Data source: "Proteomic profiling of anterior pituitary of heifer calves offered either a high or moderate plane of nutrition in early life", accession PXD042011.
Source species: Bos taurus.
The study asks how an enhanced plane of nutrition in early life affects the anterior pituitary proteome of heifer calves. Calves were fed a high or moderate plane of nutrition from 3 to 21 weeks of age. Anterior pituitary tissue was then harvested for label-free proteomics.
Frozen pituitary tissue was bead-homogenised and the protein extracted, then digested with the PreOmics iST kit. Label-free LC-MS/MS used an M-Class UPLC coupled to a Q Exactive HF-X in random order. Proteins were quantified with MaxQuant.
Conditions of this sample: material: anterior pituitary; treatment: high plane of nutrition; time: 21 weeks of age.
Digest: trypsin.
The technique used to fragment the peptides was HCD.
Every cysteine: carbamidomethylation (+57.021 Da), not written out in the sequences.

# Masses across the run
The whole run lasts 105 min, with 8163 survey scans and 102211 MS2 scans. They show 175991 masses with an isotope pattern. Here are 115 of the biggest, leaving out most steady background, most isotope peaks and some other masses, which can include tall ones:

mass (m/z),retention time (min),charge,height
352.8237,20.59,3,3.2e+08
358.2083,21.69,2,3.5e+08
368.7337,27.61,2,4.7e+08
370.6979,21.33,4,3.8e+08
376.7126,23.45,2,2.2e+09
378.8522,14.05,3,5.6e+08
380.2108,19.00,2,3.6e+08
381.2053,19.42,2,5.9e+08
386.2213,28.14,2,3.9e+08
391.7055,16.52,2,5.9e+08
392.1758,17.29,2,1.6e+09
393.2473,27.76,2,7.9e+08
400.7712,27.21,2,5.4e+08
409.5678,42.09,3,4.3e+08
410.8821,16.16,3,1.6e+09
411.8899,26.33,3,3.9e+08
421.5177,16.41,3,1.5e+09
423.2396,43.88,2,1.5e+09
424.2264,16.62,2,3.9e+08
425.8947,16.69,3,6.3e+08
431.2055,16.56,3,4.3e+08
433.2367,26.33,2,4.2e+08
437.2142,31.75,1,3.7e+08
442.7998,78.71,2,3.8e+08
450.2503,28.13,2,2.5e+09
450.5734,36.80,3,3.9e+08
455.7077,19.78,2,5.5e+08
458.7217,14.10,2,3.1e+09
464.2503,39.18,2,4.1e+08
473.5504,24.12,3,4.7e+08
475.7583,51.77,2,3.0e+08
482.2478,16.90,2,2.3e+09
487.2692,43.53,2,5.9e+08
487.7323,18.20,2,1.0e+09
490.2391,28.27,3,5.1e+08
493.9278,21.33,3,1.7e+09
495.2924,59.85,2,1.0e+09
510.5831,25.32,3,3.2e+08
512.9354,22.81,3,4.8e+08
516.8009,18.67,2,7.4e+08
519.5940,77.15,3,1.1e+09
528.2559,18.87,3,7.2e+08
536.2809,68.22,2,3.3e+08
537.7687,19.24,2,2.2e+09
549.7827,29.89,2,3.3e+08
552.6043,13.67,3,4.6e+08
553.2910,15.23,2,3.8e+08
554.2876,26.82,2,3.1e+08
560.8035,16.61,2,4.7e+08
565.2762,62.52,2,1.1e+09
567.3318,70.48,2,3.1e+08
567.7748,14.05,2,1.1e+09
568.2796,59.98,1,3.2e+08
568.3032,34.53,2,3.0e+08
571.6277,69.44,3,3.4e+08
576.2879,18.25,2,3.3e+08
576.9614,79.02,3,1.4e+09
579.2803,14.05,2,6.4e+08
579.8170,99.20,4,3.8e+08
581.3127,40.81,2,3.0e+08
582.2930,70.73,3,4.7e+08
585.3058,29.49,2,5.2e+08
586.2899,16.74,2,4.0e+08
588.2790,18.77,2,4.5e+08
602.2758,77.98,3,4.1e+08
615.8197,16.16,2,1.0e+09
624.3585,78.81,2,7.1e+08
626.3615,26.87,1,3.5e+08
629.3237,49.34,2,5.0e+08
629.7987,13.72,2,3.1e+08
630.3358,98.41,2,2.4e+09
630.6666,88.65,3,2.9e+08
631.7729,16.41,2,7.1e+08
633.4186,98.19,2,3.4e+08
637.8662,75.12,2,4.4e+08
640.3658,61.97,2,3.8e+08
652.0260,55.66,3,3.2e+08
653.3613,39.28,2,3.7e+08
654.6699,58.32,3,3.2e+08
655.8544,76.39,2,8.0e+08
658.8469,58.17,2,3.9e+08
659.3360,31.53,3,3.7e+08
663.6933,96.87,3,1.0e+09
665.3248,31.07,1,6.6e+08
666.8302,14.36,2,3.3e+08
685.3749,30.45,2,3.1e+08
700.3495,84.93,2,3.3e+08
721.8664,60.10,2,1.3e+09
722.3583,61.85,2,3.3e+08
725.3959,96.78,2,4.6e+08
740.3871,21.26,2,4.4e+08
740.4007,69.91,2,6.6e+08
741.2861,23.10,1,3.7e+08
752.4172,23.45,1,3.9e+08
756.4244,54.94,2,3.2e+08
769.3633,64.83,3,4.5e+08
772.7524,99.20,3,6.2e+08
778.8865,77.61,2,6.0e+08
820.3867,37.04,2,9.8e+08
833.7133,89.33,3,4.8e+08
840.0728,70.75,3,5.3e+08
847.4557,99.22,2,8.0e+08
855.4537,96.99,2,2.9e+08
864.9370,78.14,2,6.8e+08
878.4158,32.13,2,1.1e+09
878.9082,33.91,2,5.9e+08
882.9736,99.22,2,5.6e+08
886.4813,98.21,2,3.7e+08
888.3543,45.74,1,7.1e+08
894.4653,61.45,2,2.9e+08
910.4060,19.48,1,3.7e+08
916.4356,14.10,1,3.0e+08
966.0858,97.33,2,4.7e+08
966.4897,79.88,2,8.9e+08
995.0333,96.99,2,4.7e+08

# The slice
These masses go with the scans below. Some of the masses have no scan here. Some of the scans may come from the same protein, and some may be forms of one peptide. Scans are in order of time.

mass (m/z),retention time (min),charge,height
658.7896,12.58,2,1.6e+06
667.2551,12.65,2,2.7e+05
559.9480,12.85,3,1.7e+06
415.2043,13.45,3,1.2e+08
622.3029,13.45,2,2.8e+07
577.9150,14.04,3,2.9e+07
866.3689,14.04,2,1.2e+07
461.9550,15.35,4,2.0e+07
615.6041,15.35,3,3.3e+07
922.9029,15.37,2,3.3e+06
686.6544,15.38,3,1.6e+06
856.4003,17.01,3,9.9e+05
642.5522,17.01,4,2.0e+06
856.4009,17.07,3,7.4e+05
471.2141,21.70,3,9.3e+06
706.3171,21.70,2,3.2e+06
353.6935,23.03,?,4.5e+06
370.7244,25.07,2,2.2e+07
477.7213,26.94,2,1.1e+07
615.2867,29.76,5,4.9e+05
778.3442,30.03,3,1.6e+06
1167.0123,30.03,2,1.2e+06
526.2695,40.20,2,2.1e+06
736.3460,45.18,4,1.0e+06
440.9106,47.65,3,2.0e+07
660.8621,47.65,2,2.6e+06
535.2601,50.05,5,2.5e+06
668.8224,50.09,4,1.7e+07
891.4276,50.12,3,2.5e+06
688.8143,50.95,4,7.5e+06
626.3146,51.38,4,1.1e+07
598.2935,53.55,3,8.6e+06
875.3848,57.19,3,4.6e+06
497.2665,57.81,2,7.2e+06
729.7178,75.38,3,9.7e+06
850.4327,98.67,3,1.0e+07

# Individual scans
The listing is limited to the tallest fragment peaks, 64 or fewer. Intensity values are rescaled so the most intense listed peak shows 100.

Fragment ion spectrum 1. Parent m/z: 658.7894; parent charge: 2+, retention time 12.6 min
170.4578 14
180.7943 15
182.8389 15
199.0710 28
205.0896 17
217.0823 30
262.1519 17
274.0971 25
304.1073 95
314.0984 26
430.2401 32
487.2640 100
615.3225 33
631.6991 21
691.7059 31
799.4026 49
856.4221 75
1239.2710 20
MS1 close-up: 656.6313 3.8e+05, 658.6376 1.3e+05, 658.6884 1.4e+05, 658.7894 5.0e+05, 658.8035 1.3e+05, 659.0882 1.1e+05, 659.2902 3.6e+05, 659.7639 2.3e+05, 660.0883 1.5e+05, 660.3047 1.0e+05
Potential peptides: {"EDSEGPSQGPASR": "secure"}
Peak assignments:
a(2)	217.0823
y(2)	262.1519
b(3)-18	314.0984
y(4)	430.2401
y(5)	487.2640
y(6)	615.3225
y(8)	799.4026
y(9)	856.4221

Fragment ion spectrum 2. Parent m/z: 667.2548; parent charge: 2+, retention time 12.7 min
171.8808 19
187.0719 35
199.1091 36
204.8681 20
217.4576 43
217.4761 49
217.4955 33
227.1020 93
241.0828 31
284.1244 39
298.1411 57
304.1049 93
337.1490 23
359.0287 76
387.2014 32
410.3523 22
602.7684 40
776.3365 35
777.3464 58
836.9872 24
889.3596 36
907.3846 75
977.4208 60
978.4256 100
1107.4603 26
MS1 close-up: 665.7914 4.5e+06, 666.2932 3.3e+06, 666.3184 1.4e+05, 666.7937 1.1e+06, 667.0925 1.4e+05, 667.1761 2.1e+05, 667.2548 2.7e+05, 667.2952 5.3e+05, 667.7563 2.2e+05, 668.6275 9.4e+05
Potential peptides: {"GEEEEEEDPDR": "uncertain"}
Peak assignments:
b(2)	187.0719
y(3)	387.2014
y(7)	889.3596

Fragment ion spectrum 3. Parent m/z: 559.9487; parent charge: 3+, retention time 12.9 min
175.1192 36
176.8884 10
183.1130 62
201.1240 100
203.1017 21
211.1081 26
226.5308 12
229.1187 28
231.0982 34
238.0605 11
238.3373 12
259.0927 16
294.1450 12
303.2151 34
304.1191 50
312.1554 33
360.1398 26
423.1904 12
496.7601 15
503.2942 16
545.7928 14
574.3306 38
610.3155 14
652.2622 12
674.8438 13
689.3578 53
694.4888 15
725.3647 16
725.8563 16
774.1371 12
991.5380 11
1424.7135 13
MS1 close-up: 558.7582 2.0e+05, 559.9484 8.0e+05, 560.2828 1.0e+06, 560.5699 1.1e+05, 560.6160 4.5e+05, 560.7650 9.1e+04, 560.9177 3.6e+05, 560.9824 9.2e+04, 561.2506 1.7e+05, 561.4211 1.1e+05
Potential peptides: {"EVTEEVSSKDAAEKR": "secure"}
Peak assignments:
y(1)	175.1192
a(2)	201.1240
internal TE-28	203.1017
b(2)-18	211.1081
b(2)	229.1187
internal TE	231.0982
internal EE	259.0927
y(2)	303.2151
b(3)-18	312.1554
internal TEE	360.1398
y(4)	503.2942
y(10)^2+	545.7928
y(5)	574.3306
y(11)^2+	610.3155
y(12)^2+	674.8438
y(6)	689.3578
y(13)^2+	725.3647

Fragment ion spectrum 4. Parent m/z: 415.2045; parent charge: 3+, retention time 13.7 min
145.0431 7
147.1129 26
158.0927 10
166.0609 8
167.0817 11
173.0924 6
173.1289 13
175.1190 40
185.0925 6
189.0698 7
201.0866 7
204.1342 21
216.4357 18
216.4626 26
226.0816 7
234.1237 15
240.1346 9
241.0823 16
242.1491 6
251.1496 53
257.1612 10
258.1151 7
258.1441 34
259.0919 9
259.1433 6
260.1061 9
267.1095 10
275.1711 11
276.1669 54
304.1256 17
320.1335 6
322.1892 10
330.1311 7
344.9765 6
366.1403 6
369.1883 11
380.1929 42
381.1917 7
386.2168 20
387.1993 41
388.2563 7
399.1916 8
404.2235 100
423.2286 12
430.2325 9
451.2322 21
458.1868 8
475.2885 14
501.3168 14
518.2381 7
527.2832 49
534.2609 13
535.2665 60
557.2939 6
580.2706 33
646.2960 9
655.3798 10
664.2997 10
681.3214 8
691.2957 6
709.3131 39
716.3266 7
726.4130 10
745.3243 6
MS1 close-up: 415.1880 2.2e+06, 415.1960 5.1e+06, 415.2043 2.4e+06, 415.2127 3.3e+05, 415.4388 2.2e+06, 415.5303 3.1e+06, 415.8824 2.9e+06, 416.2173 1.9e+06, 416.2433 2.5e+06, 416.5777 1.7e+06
Potential peptides: {"MGAEEAKPPEGK": "probable"}
Peak assignments:
y(1)	147.1129
b(2)	189.0698
y(2)	204.1342
b(3)	260.1061
y(4)	430.2325
y(5)	527.2832
y(6)	655.3798
y(7)	726.4130

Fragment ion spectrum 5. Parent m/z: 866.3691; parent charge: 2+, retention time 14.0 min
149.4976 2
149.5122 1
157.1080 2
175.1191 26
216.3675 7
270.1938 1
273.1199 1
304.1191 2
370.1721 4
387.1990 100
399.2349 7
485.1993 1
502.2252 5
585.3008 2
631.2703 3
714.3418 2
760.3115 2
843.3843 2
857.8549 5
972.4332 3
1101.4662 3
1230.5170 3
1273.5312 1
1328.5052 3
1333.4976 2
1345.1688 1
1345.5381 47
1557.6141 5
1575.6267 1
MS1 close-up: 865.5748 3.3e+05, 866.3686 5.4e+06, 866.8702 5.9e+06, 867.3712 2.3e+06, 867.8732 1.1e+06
Potential peptides: {"RLEGEEEEEEDPDR": "secure"}
Peak assignments:
y(1)-18	157.1080
y(1)	175.1191
b(2)	270.1938
y(2)-17	273.1199
y(3)-17	370.1721
y(3)	387.1990
b(3)	399.2349
y(4)-17	485.1993
y(4)	502.2252
b(5)	585.3008
y(5)	631.2703
b(6)	714.3418
y(6)	760.3115
b(7)	843.3843
precursor-17^2+	857.8549
b(8)	972.4332
b(9)	1101.4662
b(10)	1230.5170
b(11)-17	1328.5052
y(11)	1333.4976
b(11)	1345.5381
b(13)	1557.6141
y(13)	1575.6267

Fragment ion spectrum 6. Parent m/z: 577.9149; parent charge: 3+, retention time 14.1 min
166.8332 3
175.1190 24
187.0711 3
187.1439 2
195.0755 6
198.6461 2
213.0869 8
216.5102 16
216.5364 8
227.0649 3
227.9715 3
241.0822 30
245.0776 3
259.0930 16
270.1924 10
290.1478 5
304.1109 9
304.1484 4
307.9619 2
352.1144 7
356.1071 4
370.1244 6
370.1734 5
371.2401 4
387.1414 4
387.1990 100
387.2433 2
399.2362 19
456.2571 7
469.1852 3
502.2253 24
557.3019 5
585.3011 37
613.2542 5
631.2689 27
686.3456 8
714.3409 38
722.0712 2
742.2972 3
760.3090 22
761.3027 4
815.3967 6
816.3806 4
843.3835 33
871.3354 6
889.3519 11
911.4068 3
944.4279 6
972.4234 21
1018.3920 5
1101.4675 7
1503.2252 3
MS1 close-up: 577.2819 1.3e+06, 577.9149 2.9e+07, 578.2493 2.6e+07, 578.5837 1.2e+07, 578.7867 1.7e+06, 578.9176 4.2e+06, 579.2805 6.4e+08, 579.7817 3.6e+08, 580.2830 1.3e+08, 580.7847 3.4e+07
The same neutral mass as scan 5, at another charge and at about the same time. The peaks in common include that scan's b(7), b(8), b(9), y(1), y(3), y(4), y(5) and y(6).
Potential peptides: {"RLEGEEEEEEDPDR": "secure"}
Peak assignments:
y(1)	175.1190
internal EG	187.0711
internal DP	213.0869
internal ED-18	227.0649
internal EE-18	241.0822
internal ED	245.0776
internal EE	259.0930
b(2)	270.1924
y(2)	290.1478
y(3)-17	370.1734
a(3)	371.2401
y(3)	387.1990
b(3)	399.2362
b(4)	456.2571
y(4)	502.2253
a(5)	557.3019
b(5)	585.3011
y(5)-18	613.2542
y(5)	631.2689
a(6)	686.3456
b(6)	714.3409
y(6)-18	742.2972
y(6)	760.3090
b(7)	843.3835
y(7)-18	871.3354
y(7)	889.3519
a(8)	944.4279
b(8)	972.4234
y(8)	1018.3920
b(9)	1101.4675

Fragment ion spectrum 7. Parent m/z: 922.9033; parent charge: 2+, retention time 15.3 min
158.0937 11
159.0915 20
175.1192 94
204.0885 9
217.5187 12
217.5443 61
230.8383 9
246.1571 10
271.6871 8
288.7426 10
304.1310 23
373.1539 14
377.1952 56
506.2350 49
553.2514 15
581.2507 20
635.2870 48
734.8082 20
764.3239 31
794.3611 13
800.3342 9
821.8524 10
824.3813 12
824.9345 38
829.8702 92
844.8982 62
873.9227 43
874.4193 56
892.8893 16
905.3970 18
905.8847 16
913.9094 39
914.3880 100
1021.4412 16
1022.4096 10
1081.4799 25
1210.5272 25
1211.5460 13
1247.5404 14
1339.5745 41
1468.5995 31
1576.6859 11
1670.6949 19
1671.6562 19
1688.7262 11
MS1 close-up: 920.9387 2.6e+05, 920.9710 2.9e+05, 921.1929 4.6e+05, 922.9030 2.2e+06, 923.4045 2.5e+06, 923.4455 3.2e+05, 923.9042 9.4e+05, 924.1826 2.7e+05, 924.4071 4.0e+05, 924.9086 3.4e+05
Potential peptides: {"GEWAHSRQEEEEMAR": "secure"}
Peak assignments:
y(1)-17	158.0937
W immonium	159.0915
y(1)	175.1192
y(2)	246.1571
b(3)	373.1539
y(3)	377.1952
y(4)	506.2350
a(5)	553.2514
b(5)	581.2507
y(5)	635.2870
b(12)^2+	734.8082
y(6)	764.3239
b(13)^2+	800.3342
b(7)	824.3813
y(13)^2+	829.8702
precursor-18^2+	913.9094
precursor-17^2+	914.3880
y(8)	1021.4412
b(9)	1081.4799
b(10)	1210.5272
y(10)-17	1247.5404
b(11)	1339.5745
b(12)	1468.5995
b(14)	1670.6949

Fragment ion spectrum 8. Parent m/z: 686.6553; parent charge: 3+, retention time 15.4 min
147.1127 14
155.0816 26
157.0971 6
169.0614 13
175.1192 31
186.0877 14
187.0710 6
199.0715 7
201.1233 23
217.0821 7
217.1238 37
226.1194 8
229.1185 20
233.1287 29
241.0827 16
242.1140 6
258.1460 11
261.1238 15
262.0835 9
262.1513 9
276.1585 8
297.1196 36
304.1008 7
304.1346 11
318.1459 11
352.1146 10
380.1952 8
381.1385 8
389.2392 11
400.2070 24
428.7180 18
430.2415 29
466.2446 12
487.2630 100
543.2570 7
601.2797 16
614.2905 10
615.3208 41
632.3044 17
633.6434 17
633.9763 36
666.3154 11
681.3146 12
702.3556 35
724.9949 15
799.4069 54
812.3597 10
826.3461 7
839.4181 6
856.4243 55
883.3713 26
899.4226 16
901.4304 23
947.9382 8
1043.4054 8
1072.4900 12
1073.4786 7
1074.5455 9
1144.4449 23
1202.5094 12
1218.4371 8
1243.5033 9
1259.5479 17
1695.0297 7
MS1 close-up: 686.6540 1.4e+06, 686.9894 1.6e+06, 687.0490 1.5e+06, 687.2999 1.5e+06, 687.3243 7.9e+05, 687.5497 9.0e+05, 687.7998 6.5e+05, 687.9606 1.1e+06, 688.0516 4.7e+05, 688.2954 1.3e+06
Against scan 1, the neutral mass is about 741.38 Da heavier. The peaks in common include scan 1's y(2), y(4), y(5), y(6), y(8) and y(9).
Potential peptides: {"YPGPQAKEDSEGPSQGPASR": "secure"}
Peak assignments:
internal PG	155.0816
internal EG-18	169.0614
y(1)	175.1192
internal QG	186.0877
internal EG	187.0710
internal SE-18	199.0715
internal SE	217.0821
internal PQ	226.1194
a(2)	233.1287
internal GPS	242.1140
internal KE	258.1460
b(2)	261.1238
y(2)	262.1513
b(3)	318.1459
internal PGPQ	380.1952
y(8)^2+	400.2070
y(9)^2+	428.7180
y(4)	430.2415
y(5)	487.2630
b(5)	543.2570
b(6)	614.2905
y(6)	615.3208
y(19)^3+	632.3044
y(7)	702.3556
y(8)	799.4069
y(9)	856.4243
y(18)^2+	899.4226
b(12)	1259.5479

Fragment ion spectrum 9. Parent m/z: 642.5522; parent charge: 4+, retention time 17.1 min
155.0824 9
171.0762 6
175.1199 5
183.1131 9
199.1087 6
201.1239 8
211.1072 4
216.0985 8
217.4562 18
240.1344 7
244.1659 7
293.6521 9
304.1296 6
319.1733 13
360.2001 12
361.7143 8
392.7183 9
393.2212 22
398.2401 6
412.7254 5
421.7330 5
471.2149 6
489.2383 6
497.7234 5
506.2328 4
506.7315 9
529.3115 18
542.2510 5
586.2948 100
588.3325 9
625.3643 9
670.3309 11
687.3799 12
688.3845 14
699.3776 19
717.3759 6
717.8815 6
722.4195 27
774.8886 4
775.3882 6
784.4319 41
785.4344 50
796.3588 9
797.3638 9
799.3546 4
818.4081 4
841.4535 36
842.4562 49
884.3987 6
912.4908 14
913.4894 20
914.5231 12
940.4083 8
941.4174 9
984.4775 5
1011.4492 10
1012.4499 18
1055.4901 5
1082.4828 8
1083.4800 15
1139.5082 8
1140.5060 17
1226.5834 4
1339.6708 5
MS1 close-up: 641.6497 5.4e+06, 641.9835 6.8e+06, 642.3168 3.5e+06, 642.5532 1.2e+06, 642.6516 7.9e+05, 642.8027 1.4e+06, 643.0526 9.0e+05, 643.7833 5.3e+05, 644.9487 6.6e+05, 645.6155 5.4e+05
Potential peptides: {"EVEKSDEDSDGDRPQASPGLGPGPK": "probable"}
Peak assignments:
a(2)	201.1239
b(2)-18	211.1072
y(2)	244.1659
y(8)^2+	361.7143
y(4)	398.2401
y(7)	625.3643
y(15)^2+	717.3759
y(15)^2+ 13C	717.8815
y(8)	722.4195
y(16)^2+	774.8886
y(16)^2+ 13C	775.3882
b(7)-18	799.3546
y(17)^2+	818.4081

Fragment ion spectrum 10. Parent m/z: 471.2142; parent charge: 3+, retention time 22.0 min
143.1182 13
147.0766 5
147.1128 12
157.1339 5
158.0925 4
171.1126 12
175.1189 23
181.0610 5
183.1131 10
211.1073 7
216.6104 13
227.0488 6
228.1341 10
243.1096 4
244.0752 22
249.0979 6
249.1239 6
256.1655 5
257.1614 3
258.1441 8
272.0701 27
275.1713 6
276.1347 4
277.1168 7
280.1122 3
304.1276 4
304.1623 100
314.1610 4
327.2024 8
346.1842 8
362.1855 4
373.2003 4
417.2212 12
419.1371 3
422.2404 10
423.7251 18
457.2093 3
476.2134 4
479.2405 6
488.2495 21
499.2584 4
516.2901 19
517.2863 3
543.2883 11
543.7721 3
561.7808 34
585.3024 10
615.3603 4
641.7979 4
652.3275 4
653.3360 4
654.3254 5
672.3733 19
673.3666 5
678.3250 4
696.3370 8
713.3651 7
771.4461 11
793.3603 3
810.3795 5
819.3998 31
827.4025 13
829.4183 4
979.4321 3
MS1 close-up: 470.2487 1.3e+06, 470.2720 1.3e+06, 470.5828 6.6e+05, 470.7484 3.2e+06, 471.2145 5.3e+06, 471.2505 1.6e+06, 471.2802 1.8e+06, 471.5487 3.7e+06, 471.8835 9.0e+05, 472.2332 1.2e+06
Potential peptides: {"ECFETLRGDER": "secure"}
Peak assignments:
y(1)-17	158.0925
y(1)	175.1189
b(2)-18	272.0701
y(2)	304.1623
y(6)^2+	373.2003
b(3)-18	419.1371
y(7)^2+	423.7251
y(4)	476.2134
y(8)-18^2+	479.2405
y(8)^2+	488.2495
y(9)^2+	561.7808
y(10)^2+	641.7979
y(7)-17	829.4183
Likely also present: AVVGVVAGGGR, 2+, precursor 471.28. Ions: b(2) 171.1126, b(4) 327.2024, y(4) 346.1842, y(5) 417.2212, y(6) 516.2901, y(7) 615.3603, y(9) 771.4461

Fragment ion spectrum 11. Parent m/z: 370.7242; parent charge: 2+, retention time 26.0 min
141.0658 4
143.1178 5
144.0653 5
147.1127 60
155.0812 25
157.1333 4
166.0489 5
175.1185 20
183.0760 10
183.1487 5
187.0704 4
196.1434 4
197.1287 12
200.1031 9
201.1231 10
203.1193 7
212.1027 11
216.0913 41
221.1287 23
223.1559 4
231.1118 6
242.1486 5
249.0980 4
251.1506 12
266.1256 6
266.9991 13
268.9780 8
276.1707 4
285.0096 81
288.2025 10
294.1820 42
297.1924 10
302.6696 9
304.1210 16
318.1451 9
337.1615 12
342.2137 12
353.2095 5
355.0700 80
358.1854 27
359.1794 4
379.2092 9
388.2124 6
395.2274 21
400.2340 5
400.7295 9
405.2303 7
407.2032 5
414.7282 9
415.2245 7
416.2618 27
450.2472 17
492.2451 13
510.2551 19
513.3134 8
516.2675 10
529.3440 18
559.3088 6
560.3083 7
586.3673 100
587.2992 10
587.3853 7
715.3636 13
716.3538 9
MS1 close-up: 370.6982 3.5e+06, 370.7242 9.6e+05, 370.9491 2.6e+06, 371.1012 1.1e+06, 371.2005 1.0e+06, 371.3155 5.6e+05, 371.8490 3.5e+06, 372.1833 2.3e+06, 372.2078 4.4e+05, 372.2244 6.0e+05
Potential peptides: {"GPGLQLR": "secure"}
Peak assignments:
b(2)	155.0812
y(1)	175.1185
b(3)	212.1027
y(2)	288.2025
y(6)^2+	342.2137
y(3)	416.2618
y(4)	529.3440
y(5)	586.3673

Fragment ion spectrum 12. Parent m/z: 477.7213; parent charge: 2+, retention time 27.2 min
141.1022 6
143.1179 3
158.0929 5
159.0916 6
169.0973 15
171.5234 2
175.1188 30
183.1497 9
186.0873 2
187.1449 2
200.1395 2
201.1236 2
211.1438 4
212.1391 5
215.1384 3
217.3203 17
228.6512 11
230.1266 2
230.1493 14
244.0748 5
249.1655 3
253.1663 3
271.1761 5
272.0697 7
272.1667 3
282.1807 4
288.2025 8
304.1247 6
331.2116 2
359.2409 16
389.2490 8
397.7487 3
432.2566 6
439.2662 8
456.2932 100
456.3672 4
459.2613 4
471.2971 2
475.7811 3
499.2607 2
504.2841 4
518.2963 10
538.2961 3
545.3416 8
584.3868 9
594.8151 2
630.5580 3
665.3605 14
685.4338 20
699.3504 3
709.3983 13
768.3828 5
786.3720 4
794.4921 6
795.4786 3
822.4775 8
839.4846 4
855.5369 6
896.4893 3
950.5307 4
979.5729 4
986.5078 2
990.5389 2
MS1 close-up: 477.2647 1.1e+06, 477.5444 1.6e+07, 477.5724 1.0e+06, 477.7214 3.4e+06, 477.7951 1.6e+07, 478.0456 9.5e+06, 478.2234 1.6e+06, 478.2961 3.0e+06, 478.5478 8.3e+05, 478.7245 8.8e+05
Potential peptides: {"ECFETLR": "secure"}
Peak assignments:
y(1)-17	158.0929
y(1)	175.1188
y(2)-17	271.1761
b(2)-18	272.0697
y(2)	288.2025
y(3)	389.2490
y(4)	518.2963
y(5)	665.3605

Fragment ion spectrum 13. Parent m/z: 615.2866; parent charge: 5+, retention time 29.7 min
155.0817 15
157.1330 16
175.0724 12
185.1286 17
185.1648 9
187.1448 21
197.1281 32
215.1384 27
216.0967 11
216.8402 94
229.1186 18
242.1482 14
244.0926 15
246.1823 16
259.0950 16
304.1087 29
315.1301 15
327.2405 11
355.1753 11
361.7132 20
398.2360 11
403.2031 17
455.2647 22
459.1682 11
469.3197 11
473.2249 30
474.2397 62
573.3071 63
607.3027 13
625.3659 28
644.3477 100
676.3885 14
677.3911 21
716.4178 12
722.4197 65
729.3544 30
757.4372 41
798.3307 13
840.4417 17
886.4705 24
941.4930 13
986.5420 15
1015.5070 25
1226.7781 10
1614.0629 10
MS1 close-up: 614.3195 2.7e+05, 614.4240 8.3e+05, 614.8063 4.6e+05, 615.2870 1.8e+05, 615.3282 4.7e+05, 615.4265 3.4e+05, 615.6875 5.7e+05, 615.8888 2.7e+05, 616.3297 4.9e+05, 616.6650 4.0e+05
Compared with scan 9, the neutral mass is about 505.22 Da heavier. The peaks in common include that scan's y(4), y(7), y(8) and y(8)^2+.
Potential peptides: {"DDFKEVEKSDEDSDGDRPQASPGLGPGPK": "uncertain"}
Peak assignments:
y(8)^2+	361.7132
y(4)	398.2360
y(5)	455.2647
y(7)	625.3659
y(8)	722.4197

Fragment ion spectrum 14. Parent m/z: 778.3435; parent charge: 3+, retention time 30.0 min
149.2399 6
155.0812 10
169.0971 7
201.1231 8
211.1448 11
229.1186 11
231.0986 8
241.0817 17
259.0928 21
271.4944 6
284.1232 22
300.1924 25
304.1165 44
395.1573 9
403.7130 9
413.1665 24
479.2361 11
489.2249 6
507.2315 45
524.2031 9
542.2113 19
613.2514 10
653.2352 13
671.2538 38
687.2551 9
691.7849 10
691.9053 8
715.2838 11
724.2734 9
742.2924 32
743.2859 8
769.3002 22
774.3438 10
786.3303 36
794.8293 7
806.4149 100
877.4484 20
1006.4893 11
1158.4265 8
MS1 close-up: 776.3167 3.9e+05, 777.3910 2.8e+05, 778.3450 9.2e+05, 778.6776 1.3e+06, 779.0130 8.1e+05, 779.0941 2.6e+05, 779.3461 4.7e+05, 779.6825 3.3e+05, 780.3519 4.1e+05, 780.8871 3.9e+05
Potential peptides: {"VEEDNQAPGEEEEAPSNAHPLA": "probable"}
Peak assignments:
a(2)	201.1231
b(2)	229.1186
internal PGE	284.1232
y(3)	300.1924
y(8)^2+	403.7130
internal PGEE	413.1665
internal PSNAH	507.2315
internal PGEEE	542.2113
internal PGEEEE	671.2538
b(6)	715.2838
b(7)-17	769.3002
y(15)^2+	774.3438
b(7)	786.3303
y(8)	806.4149
y(9)	877.4484
y(10)	1006.4893

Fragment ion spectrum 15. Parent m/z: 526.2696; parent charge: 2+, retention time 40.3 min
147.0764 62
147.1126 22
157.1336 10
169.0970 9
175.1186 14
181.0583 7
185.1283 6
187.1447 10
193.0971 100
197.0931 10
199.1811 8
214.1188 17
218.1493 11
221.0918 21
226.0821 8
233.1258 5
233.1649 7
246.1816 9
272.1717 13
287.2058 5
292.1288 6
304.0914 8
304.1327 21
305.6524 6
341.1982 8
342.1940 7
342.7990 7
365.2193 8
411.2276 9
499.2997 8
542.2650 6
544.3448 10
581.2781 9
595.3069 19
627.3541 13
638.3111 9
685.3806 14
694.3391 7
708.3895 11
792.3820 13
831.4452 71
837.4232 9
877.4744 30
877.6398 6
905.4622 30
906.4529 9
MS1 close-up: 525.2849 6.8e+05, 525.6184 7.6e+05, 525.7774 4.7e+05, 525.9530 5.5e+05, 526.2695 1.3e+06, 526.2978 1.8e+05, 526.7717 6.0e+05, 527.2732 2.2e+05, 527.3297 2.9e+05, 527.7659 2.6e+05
Potential peptides: {"GYGFRGPGLQ": "secure"}
Peak assignments:
y(1)	147.0764
a(2)	193.0971
b(2)	221.0918
b(5)	581.2781
y(6)	627.3541
b(6)	638.3111
b(8)	792.3820
y(8)	831.4452
b(9)	905.4622

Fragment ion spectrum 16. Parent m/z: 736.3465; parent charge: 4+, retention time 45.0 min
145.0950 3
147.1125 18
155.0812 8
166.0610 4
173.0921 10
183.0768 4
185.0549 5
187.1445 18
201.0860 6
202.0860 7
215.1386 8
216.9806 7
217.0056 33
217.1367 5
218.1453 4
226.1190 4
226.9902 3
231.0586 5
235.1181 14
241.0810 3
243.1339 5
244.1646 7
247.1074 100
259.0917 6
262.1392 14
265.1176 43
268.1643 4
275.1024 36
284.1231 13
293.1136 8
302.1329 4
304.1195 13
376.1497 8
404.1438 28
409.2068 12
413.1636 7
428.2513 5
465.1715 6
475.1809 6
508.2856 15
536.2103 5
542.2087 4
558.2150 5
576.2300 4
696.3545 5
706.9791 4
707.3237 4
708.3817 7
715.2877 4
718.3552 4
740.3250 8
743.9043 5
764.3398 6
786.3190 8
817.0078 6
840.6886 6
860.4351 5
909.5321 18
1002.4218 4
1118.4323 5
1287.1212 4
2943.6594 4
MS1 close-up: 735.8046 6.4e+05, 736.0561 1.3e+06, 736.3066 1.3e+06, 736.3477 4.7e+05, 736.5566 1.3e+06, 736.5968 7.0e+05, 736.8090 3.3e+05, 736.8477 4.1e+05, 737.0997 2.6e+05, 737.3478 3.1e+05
Against scan 14, the neutral mass is about 609.35 Da heavier. Shared peaks include that scan's b(6) and b(7). Shifted by that mass, divided by the ion's charge: that scan's y(3) to 909.5321 (y(9) here), y(8)^2+ to 708.3817 (y(14)^2+ here).
Potential peptides: {"VEEDNQAPGEEEEAPSNAHPLASLPSPK": "probable"}
Peak assignments:
y(1)	147.1125
y(2)	244.1646
y(4)	428.2513
y(14)^2+	708.3817
b(6)	715.2877
y(15)^2+	743.9043
b(7)	786.3190
y(9)	909.5321

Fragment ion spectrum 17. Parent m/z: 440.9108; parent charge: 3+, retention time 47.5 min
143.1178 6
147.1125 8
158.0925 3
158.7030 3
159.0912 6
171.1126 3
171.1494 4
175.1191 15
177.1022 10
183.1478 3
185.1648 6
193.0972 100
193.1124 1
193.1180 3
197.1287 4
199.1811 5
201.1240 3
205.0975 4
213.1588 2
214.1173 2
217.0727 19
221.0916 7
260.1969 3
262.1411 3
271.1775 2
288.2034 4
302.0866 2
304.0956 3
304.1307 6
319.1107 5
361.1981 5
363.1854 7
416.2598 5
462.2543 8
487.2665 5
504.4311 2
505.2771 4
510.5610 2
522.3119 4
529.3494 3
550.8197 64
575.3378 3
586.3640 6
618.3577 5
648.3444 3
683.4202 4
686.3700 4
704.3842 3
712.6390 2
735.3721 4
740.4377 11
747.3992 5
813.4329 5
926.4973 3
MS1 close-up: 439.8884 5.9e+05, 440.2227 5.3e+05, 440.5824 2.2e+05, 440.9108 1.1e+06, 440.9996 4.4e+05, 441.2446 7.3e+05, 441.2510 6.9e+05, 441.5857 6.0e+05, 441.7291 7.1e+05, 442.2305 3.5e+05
Against scan 11, this peptide measures about 580.28 Da heavier. Recurring here: that scan's y(1), y(2), y(3), y(4) and y(5).
Potential peptides: {"GYGFRGPGLQLR": "secure"}
Peak assignments:
internal GL-28	143.1178
y(1)-17	158.0925
internal GL	171.1126
y(1)	175.1191
internal GF-28	177.1022
a(2)	193.0972
internal GF	205.0975
b(2)	221.0916
y(2)-17	271.1775
y(2)	288.2034
internal GFR	361.1981
y(3)	416.2598
y(9)^2+	522.3119
y(4)	529.3494
y(10)^2+	550.8197
y(5)	586.3640
y(6)	683.4202
y(7)	740.4377

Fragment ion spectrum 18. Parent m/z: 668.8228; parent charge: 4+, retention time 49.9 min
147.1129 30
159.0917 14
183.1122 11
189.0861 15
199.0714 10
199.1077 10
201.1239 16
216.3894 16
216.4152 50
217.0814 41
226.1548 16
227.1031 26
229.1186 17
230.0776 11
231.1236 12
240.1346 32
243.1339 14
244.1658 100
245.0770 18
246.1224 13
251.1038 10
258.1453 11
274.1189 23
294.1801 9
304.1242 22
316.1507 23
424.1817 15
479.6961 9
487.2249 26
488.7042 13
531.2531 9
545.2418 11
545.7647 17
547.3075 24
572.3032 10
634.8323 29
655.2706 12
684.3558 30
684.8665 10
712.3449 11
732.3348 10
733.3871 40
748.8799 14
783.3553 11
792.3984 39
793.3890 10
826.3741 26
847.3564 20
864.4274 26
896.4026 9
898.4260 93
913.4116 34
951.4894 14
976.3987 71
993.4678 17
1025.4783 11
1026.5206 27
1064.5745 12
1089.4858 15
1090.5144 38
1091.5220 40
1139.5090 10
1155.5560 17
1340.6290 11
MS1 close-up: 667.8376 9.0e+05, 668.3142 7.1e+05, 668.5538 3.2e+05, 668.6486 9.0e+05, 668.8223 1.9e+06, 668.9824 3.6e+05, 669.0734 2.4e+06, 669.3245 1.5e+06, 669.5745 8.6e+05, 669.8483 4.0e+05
Potential peptides: {"KHSSYEDELSEVLEKPNDQAEPK": "secure"}
Peak assignments:
y(1)	147.1129
internal LS-18	183.1122
internal SE-28	189.0861
internal SE-18	199.0714
internal EP-28	199.1077
internal LS	201.1239
internal SE	217.0814
y(2)-18	226.1548
internal EP	227.1031
internal EV	229.1186
internal EK-18	240.1346
internal EL	243.1339
y(2)	244.1658
internal ED	245.0770
internal SY	251.1038
internal EK	258.1453
internal SEV	316.1507
b(7)^2+	424.1817
b(8)-18^2+	479.6961
b(8)^2+	488.7042
b(9)^2+	545.2418
y(5)	572.3032
y(11)^2+	634.8323
internal PNDQAE	655.2706
y(12)^2+	684.3558
b(6)	732.3348
y(13)^2+	748.8799
y(7)-18	783.3553
y(14)^2+	792.3984
b(7)	847.3564
y(8)	898.4260
b(8)	976.3987
b(17)^2+	993.4678
y(9)	1026.5206
b(9)	1089.4858
y(10)	1155.5560
Likely also present: DNTRPGANSPEMWSEAIK, 3+, precursor 668.31. Ions: b(2) 230.0776, b(4) 487.2249, y(5) 547.3075, y(6) 733.3871, b(8) 826.3741, y(7) 864.4274, b(9) 913.4116, b(11) 1139.5090

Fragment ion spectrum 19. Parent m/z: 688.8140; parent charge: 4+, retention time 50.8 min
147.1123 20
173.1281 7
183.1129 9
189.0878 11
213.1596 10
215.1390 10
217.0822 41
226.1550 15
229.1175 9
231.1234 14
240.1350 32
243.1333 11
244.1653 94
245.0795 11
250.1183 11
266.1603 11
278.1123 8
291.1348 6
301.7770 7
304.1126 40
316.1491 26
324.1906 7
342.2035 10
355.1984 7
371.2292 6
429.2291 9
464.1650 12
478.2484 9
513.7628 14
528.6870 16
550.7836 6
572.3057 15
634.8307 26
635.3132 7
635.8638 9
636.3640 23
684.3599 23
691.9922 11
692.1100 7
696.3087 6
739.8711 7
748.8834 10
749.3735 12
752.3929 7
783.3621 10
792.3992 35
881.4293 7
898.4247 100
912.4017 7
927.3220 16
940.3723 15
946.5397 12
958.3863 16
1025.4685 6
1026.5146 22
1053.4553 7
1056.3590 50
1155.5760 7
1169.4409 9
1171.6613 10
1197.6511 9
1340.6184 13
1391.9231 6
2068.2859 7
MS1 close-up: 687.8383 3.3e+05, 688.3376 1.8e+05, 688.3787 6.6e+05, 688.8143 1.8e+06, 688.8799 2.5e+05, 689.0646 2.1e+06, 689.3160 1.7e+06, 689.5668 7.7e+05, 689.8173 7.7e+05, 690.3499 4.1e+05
Potential peptides: {"KHS[+79.9663]SYEDELSEVLEKPNDQAEPK": "uncertain", "KHSS[+79.9663]YEDELSEVLEKPNDQAEPK": "outside chance", "KHSSY[+79.9663]EDELSEVLEKPNDQAEPK": "outside chance"}
Positional isomers that this scan does not fully resolve.
Peak assignments (best match):
y(1)	147.1123
internal VL	213.1596
internal EL-28	215.1390
b(3)^2+	217.0822
y(2)-18	226.1550
internal EV	229.1175
internal EL	243.1333
y(2)	244.1653
b(2)	266.1603
internal SEV	316.1491
internal EVL-18	324.1906
internal EVL	342.2035
y(3)-18	355.1984
internal LEK	371.2292
b(7)^2+	464.1650
y(9)^2+	513.7628
b(8)^2+	528.6870
y(5)	572.3057
y(11)^2+	634.8307
y(12)^2+	684.3599
y(13)-18^2+	739.8711
y(13)^2+	748.8834
y(7)-18	783.3621
y(14)^2+	792.3992
y(8)	898.4247
b(7)	927.3220
b(8)-98	958.3863
y(9)	1026.5146
b(8)	1056.3590
y(10)	1155.5760
b(9)	1169.4409

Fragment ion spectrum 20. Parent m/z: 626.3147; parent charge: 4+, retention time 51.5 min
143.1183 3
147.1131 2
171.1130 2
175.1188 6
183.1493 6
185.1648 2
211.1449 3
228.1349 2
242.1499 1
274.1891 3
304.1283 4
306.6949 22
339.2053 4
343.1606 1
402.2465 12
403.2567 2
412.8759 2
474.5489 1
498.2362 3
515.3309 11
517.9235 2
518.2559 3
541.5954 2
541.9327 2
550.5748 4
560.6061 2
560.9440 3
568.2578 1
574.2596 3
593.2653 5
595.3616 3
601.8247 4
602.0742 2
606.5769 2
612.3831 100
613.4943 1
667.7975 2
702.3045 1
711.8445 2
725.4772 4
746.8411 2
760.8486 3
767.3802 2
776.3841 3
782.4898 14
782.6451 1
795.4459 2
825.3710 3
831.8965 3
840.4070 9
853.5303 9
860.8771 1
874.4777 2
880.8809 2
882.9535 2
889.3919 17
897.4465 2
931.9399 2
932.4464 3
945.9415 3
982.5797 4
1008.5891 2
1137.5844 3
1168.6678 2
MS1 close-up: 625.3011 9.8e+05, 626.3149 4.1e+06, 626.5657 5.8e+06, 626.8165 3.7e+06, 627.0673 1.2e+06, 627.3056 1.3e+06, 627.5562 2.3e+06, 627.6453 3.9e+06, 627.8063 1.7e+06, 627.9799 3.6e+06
Potential peptides: {"RGWRPNS[+79.9663]REDSVEAGLPLQVR": "favoured", "RGWRPNSREDS[+79.9663]VEAGLPLQVR": "outside chance"}
Positional isomers that this scan does not fully resolve.
Peak assignments (best match):
internal GL-28	143.1183
internal GL	171.1130
y(1)	175.1188
internal LP-28	183.1493
internal LP	211.1449
internal QV	228.1349
internal LQ	242.1499
y(2)	274.1891
y(5)^2+	306.6949
internal PLQ	339.2053
y(3)	402.2465
b(11)^3+	474.5489
y(4)	515.3309
b(13)^3+	550.5748
b(14)^3+	574.2596
b(15)^3+	593.2653
y(5)-17	595.3616
precursor-98^4+	601.8247
precursor-98^4+ 13C	602.0742
y(5)	612.3831
b(10)^2+	667.7975
b(11)-18^2+	702.3045
b(12)-98^2+	711.8445
y(6)	725.4772
b(12)^2+	760.8486
b(13)-98^2+	776.3841
y(7)	782.4898
b(13)^2+	825.3710
b(15)-98^2+	840.4070
y(8)	853.5303
b(14)^2+	860.8771
b(15)-17^2+	880.8809
b(15)^2+	889.3919
b(16)^2+	945.9415
y(9)	982.5797
y(11)	1168.6678

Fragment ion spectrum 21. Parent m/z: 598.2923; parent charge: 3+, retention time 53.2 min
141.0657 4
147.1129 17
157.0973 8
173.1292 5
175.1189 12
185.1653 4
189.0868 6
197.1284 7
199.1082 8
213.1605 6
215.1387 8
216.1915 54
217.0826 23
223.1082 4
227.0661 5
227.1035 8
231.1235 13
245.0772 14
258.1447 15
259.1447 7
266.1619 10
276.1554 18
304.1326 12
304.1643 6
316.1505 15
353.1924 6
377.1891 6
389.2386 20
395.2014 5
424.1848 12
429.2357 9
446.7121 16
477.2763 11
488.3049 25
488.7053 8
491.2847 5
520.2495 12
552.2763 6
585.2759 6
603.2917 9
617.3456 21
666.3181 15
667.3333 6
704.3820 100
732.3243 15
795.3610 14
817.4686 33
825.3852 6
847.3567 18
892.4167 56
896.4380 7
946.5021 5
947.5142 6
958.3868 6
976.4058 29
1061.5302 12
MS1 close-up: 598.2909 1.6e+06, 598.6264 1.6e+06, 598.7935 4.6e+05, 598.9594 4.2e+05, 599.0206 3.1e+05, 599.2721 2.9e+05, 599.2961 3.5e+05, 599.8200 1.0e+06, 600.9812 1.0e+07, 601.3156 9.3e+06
Compared with scan 18, this peptide measures about 879.41 Da lighter. Shared peaks include scan 18's b(6), b(7), b(7)^2+, b(8), b(8)^2+ and y(1). Moved by the same mass: that scan's y(10) to 276.1554 (y(2) here).
Potential peptides: {"KHSSYEDELSEVLEK": "secure"}
Peak assignments:
y(1)	147.1129
internal VL-28	185.1653
internal SE-28	189.0868
internal VL	213.1605
internal SE	217.0826
internal ED-18	227.0661
internal ED	245.0772
y(2)-18	258.1447
b(2)	266.1619
y(2)	276.1554
internal SEV	316.1505
b(3)	353.1924
y(3)	389.2386
b(7)^2+	424.1848
internal LSEV	429.2357
y(4)	488.3049
b(8)^2+	488.7053
b(5)-18	585.2759
b(5)	603.2917
y(5)	617.3456
y(6)	704.3820
b(6)	732.3243
y(7)	817.4686
b(7)	847.3567
y(8)	946.5021
b(8)-18	958.3868
b(8)	976.4058
y(9)	1061.5302

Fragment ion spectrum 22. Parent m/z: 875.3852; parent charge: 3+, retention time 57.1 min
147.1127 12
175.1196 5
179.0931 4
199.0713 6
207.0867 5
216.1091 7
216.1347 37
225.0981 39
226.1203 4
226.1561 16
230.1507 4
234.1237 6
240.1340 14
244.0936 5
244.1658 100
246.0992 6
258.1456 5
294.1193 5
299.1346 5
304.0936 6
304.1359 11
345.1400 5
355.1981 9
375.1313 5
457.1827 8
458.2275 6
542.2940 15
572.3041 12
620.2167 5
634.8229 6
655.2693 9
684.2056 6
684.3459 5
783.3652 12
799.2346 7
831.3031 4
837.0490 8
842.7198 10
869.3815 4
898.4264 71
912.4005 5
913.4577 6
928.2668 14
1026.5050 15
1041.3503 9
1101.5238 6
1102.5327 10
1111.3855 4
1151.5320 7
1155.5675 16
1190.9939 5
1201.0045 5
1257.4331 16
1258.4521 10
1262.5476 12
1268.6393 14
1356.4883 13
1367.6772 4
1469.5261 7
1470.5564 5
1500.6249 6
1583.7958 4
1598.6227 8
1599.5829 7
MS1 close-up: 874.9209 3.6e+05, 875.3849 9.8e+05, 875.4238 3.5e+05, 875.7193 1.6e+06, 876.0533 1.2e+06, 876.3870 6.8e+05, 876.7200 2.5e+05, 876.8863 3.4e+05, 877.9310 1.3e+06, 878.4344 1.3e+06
Compared with scan 18, the neutral mass is about 48.13 Da lighter. Shared peaks include scan 18's y(1), y(2), y(5), y(8), y(9), y(10) and y(11)^2+. Moved by the same mass: that scan's b(6) to 684.2056 (b(5) here), b(7) to 799.2346 (b(6) here), b(8) to 928.2668 (b(7) here), b(9) to 1041.3503 (b(8) here).
Potential peptides: {"HSS[+79.9663]YEDELSEVLEKPNDQAEPK": "favoured", "HSSY[+79.9663]EDELSEVLEKPNDQAEPK": "outside chance"}
Positional isomers that this scan does not fully resolve.
Peak assignments (best match):
y(1)	147.1127
b(2)-18	207.0867
b(2)	225.0981
y(2)-18	226.1561
internal EK-28	230.1507
internal EK-18	240.1340
internal DQ	244.0936
y(2)	244.1658
internal EK	258.1456
b(3)-98	294.1193
y(3)-18	355.1981
b(4)-98	457.1827
y(5)	572.3041
b(10)-18^2+	620.2167
y(11)^2+	634.8229
internal PNDQAE	655.2693
b(5)	684.2056
y(7)-18	783.3652
b(6)	799.2346
precursor-98^3+	842.7198
precursor-18^3+	869.3815
y(8)	898.4264
b(15)^2+	912.4005
y(16)^2+	913.4577
b(7)	928.2668
y(9)	1026.5050
b(8)	1041.3503
y(20)-98^2+	1151.5320
y(10)	1155.5675
b(20)^2+	1190.9939
b(10)	1257.4331
y(11)	1268.6393
b(11)	1356.4883
b(13)-98	1500.6249
y(14)	1583.7958
b(13)	1598.6227

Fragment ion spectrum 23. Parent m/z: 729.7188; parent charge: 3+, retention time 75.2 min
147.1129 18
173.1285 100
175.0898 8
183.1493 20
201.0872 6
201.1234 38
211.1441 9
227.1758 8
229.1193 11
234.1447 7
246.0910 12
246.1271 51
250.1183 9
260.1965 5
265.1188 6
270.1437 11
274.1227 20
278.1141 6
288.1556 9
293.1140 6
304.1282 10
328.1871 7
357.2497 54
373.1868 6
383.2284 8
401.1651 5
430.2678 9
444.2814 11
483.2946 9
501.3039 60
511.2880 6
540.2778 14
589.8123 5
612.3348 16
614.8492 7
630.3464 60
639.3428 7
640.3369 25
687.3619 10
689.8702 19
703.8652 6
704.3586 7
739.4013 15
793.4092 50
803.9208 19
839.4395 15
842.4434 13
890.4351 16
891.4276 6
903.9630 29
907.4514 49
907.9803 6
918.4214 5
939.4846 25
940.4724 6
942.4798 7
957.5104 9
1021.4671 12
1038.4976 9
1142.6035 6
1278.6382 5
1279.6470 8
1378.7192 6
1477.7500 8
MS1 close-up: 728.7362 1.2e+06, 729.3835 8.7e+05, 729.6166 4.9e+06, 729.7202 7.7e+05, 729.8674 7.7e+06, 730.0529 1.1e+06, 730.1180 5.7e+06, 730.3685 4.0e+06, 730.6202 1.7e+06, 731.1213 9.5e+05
Potential peptides: {"CIVEVISDTLSKPSPMPVSK": "probable"}
Peak assignments:
y(1)	147.1129
y(2)	234.1447
a(2)	246.1271
b(2)	274.1227
b(3)	373.1868
y(4)	430.2678
y(8)	842.4434
y(17)^2+	907.9803
y(18)^2+	957.5104

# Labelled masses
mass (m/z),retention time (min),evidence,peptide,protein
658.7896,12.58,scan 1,EDSEGPSQGPASR,CHGA
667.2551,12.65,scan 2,GEEEEEEDPDR (uncertain),"CHGA, if the peptide is right"
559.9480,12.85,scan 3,EVTEEVSSKDAAEKR,CHGA
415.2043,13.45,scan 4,MGAEEAKPPEGK,CHGA
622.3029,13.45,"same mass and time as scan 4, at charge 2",MGAEEAKPPEGK,CHGA
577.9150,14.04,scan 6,RLEGEEEEEEDPDR,CHGA
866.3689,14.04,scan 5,RLEGEEEEEEDPDR,CHGA
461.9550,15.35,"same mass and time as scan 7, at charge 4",GEWAHSRQEEEEMAR,CHGA
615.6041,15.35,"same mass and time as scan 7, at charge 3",GEWAHSRQEEEEMAR,CHGA
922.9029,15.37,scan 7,GEWAHSRQEEEEMAR,CHGA
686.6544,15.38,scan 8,YPGPQAKEDSEGPSQGPASR,CHGA
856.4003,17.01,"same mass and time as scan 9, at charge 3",EVEKSDEDSDGDRPQASPGLGPGPK,CHGA
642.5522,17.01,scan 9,EVEKSDEDSDGDRPQASPGLGPGPK,CHGA
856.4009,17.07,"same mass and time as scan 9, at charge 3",EVEKSDEDSDGDRPQASPGLGPGPK,CHGA
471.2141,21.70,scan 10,ECFETLRGDER,CHGA
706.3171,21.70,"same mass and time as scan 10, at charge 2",ECFETLRGDER,CHGA
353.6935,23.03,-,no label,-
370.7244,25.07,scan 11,GPGLQLR,CHGA
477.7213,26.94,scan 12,ECFETLR,CHGA
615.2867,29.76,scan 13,DDFKEVEKSDEDSDGDRPQASPGLGPGPK (uncertain),"CHGA, if the peptide is right"
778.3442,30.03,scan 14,VEEDNQAPGEEEEAPSNAHPLA,CHGA
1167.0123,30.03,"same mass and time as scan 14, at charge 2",VEEDNQAPGEEEEAPSNAHPLA,CHGA
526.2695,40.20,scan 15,GYGFRGPGLQ,CHGA
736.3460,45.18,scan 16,VEEDNQAPGEEEEAPSNAHPLASLPSPK,CHGA
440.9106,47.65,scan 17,GYGFRGPGLQLR,CHGA
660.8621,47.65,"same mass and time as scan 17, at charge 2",GYGFRGPGLQLR,CHGA
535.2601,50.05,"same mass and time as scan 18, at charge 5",KHSSYEDELSEVLEKPNDQAEPK,CHGA
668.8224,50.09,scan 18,KHSSYEDELSEVLEKPNDQAEPK,CHGA
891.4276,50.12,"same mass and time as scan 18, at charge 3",KHSSYEDELSEVLEKPNDQAEPK,CHGA
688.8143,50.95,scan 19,KHS[+79.9663]SYEDELSEVLEKPNDQAEPK (site uncertain),CHGA
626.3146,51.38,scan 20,RGWRPNS[+79.9663]REDSVEAGLPLQVR (uncertain),"CHGA, if the peptide is right"
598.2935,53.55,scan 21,KHSSYEDELSEVLEK,CHGA
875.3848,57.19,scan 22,HSS[+79.9663]YEDELSEVLEKPNDQAEPK (site uncertain),CHGA
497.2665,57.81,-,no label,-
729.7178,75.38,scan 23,CIVEVISDTLSKPSPMPVSK,CHGA
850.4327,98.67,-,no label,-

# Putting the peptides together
- Scans 1, 3, 4, 5, 6, 7, 8, 9, 10, 11, 12, 14, 15, 16, 17, 18, 19, 21, 22 and 23: 18 peptides of Chromogranin-A (CHGA, P05059). These scans cover residues 35-65, 96-133, 138-210, 278-304, 349-362 and 372-383 of its 449 residues. Scans 2, 13 and 20 may belong here too.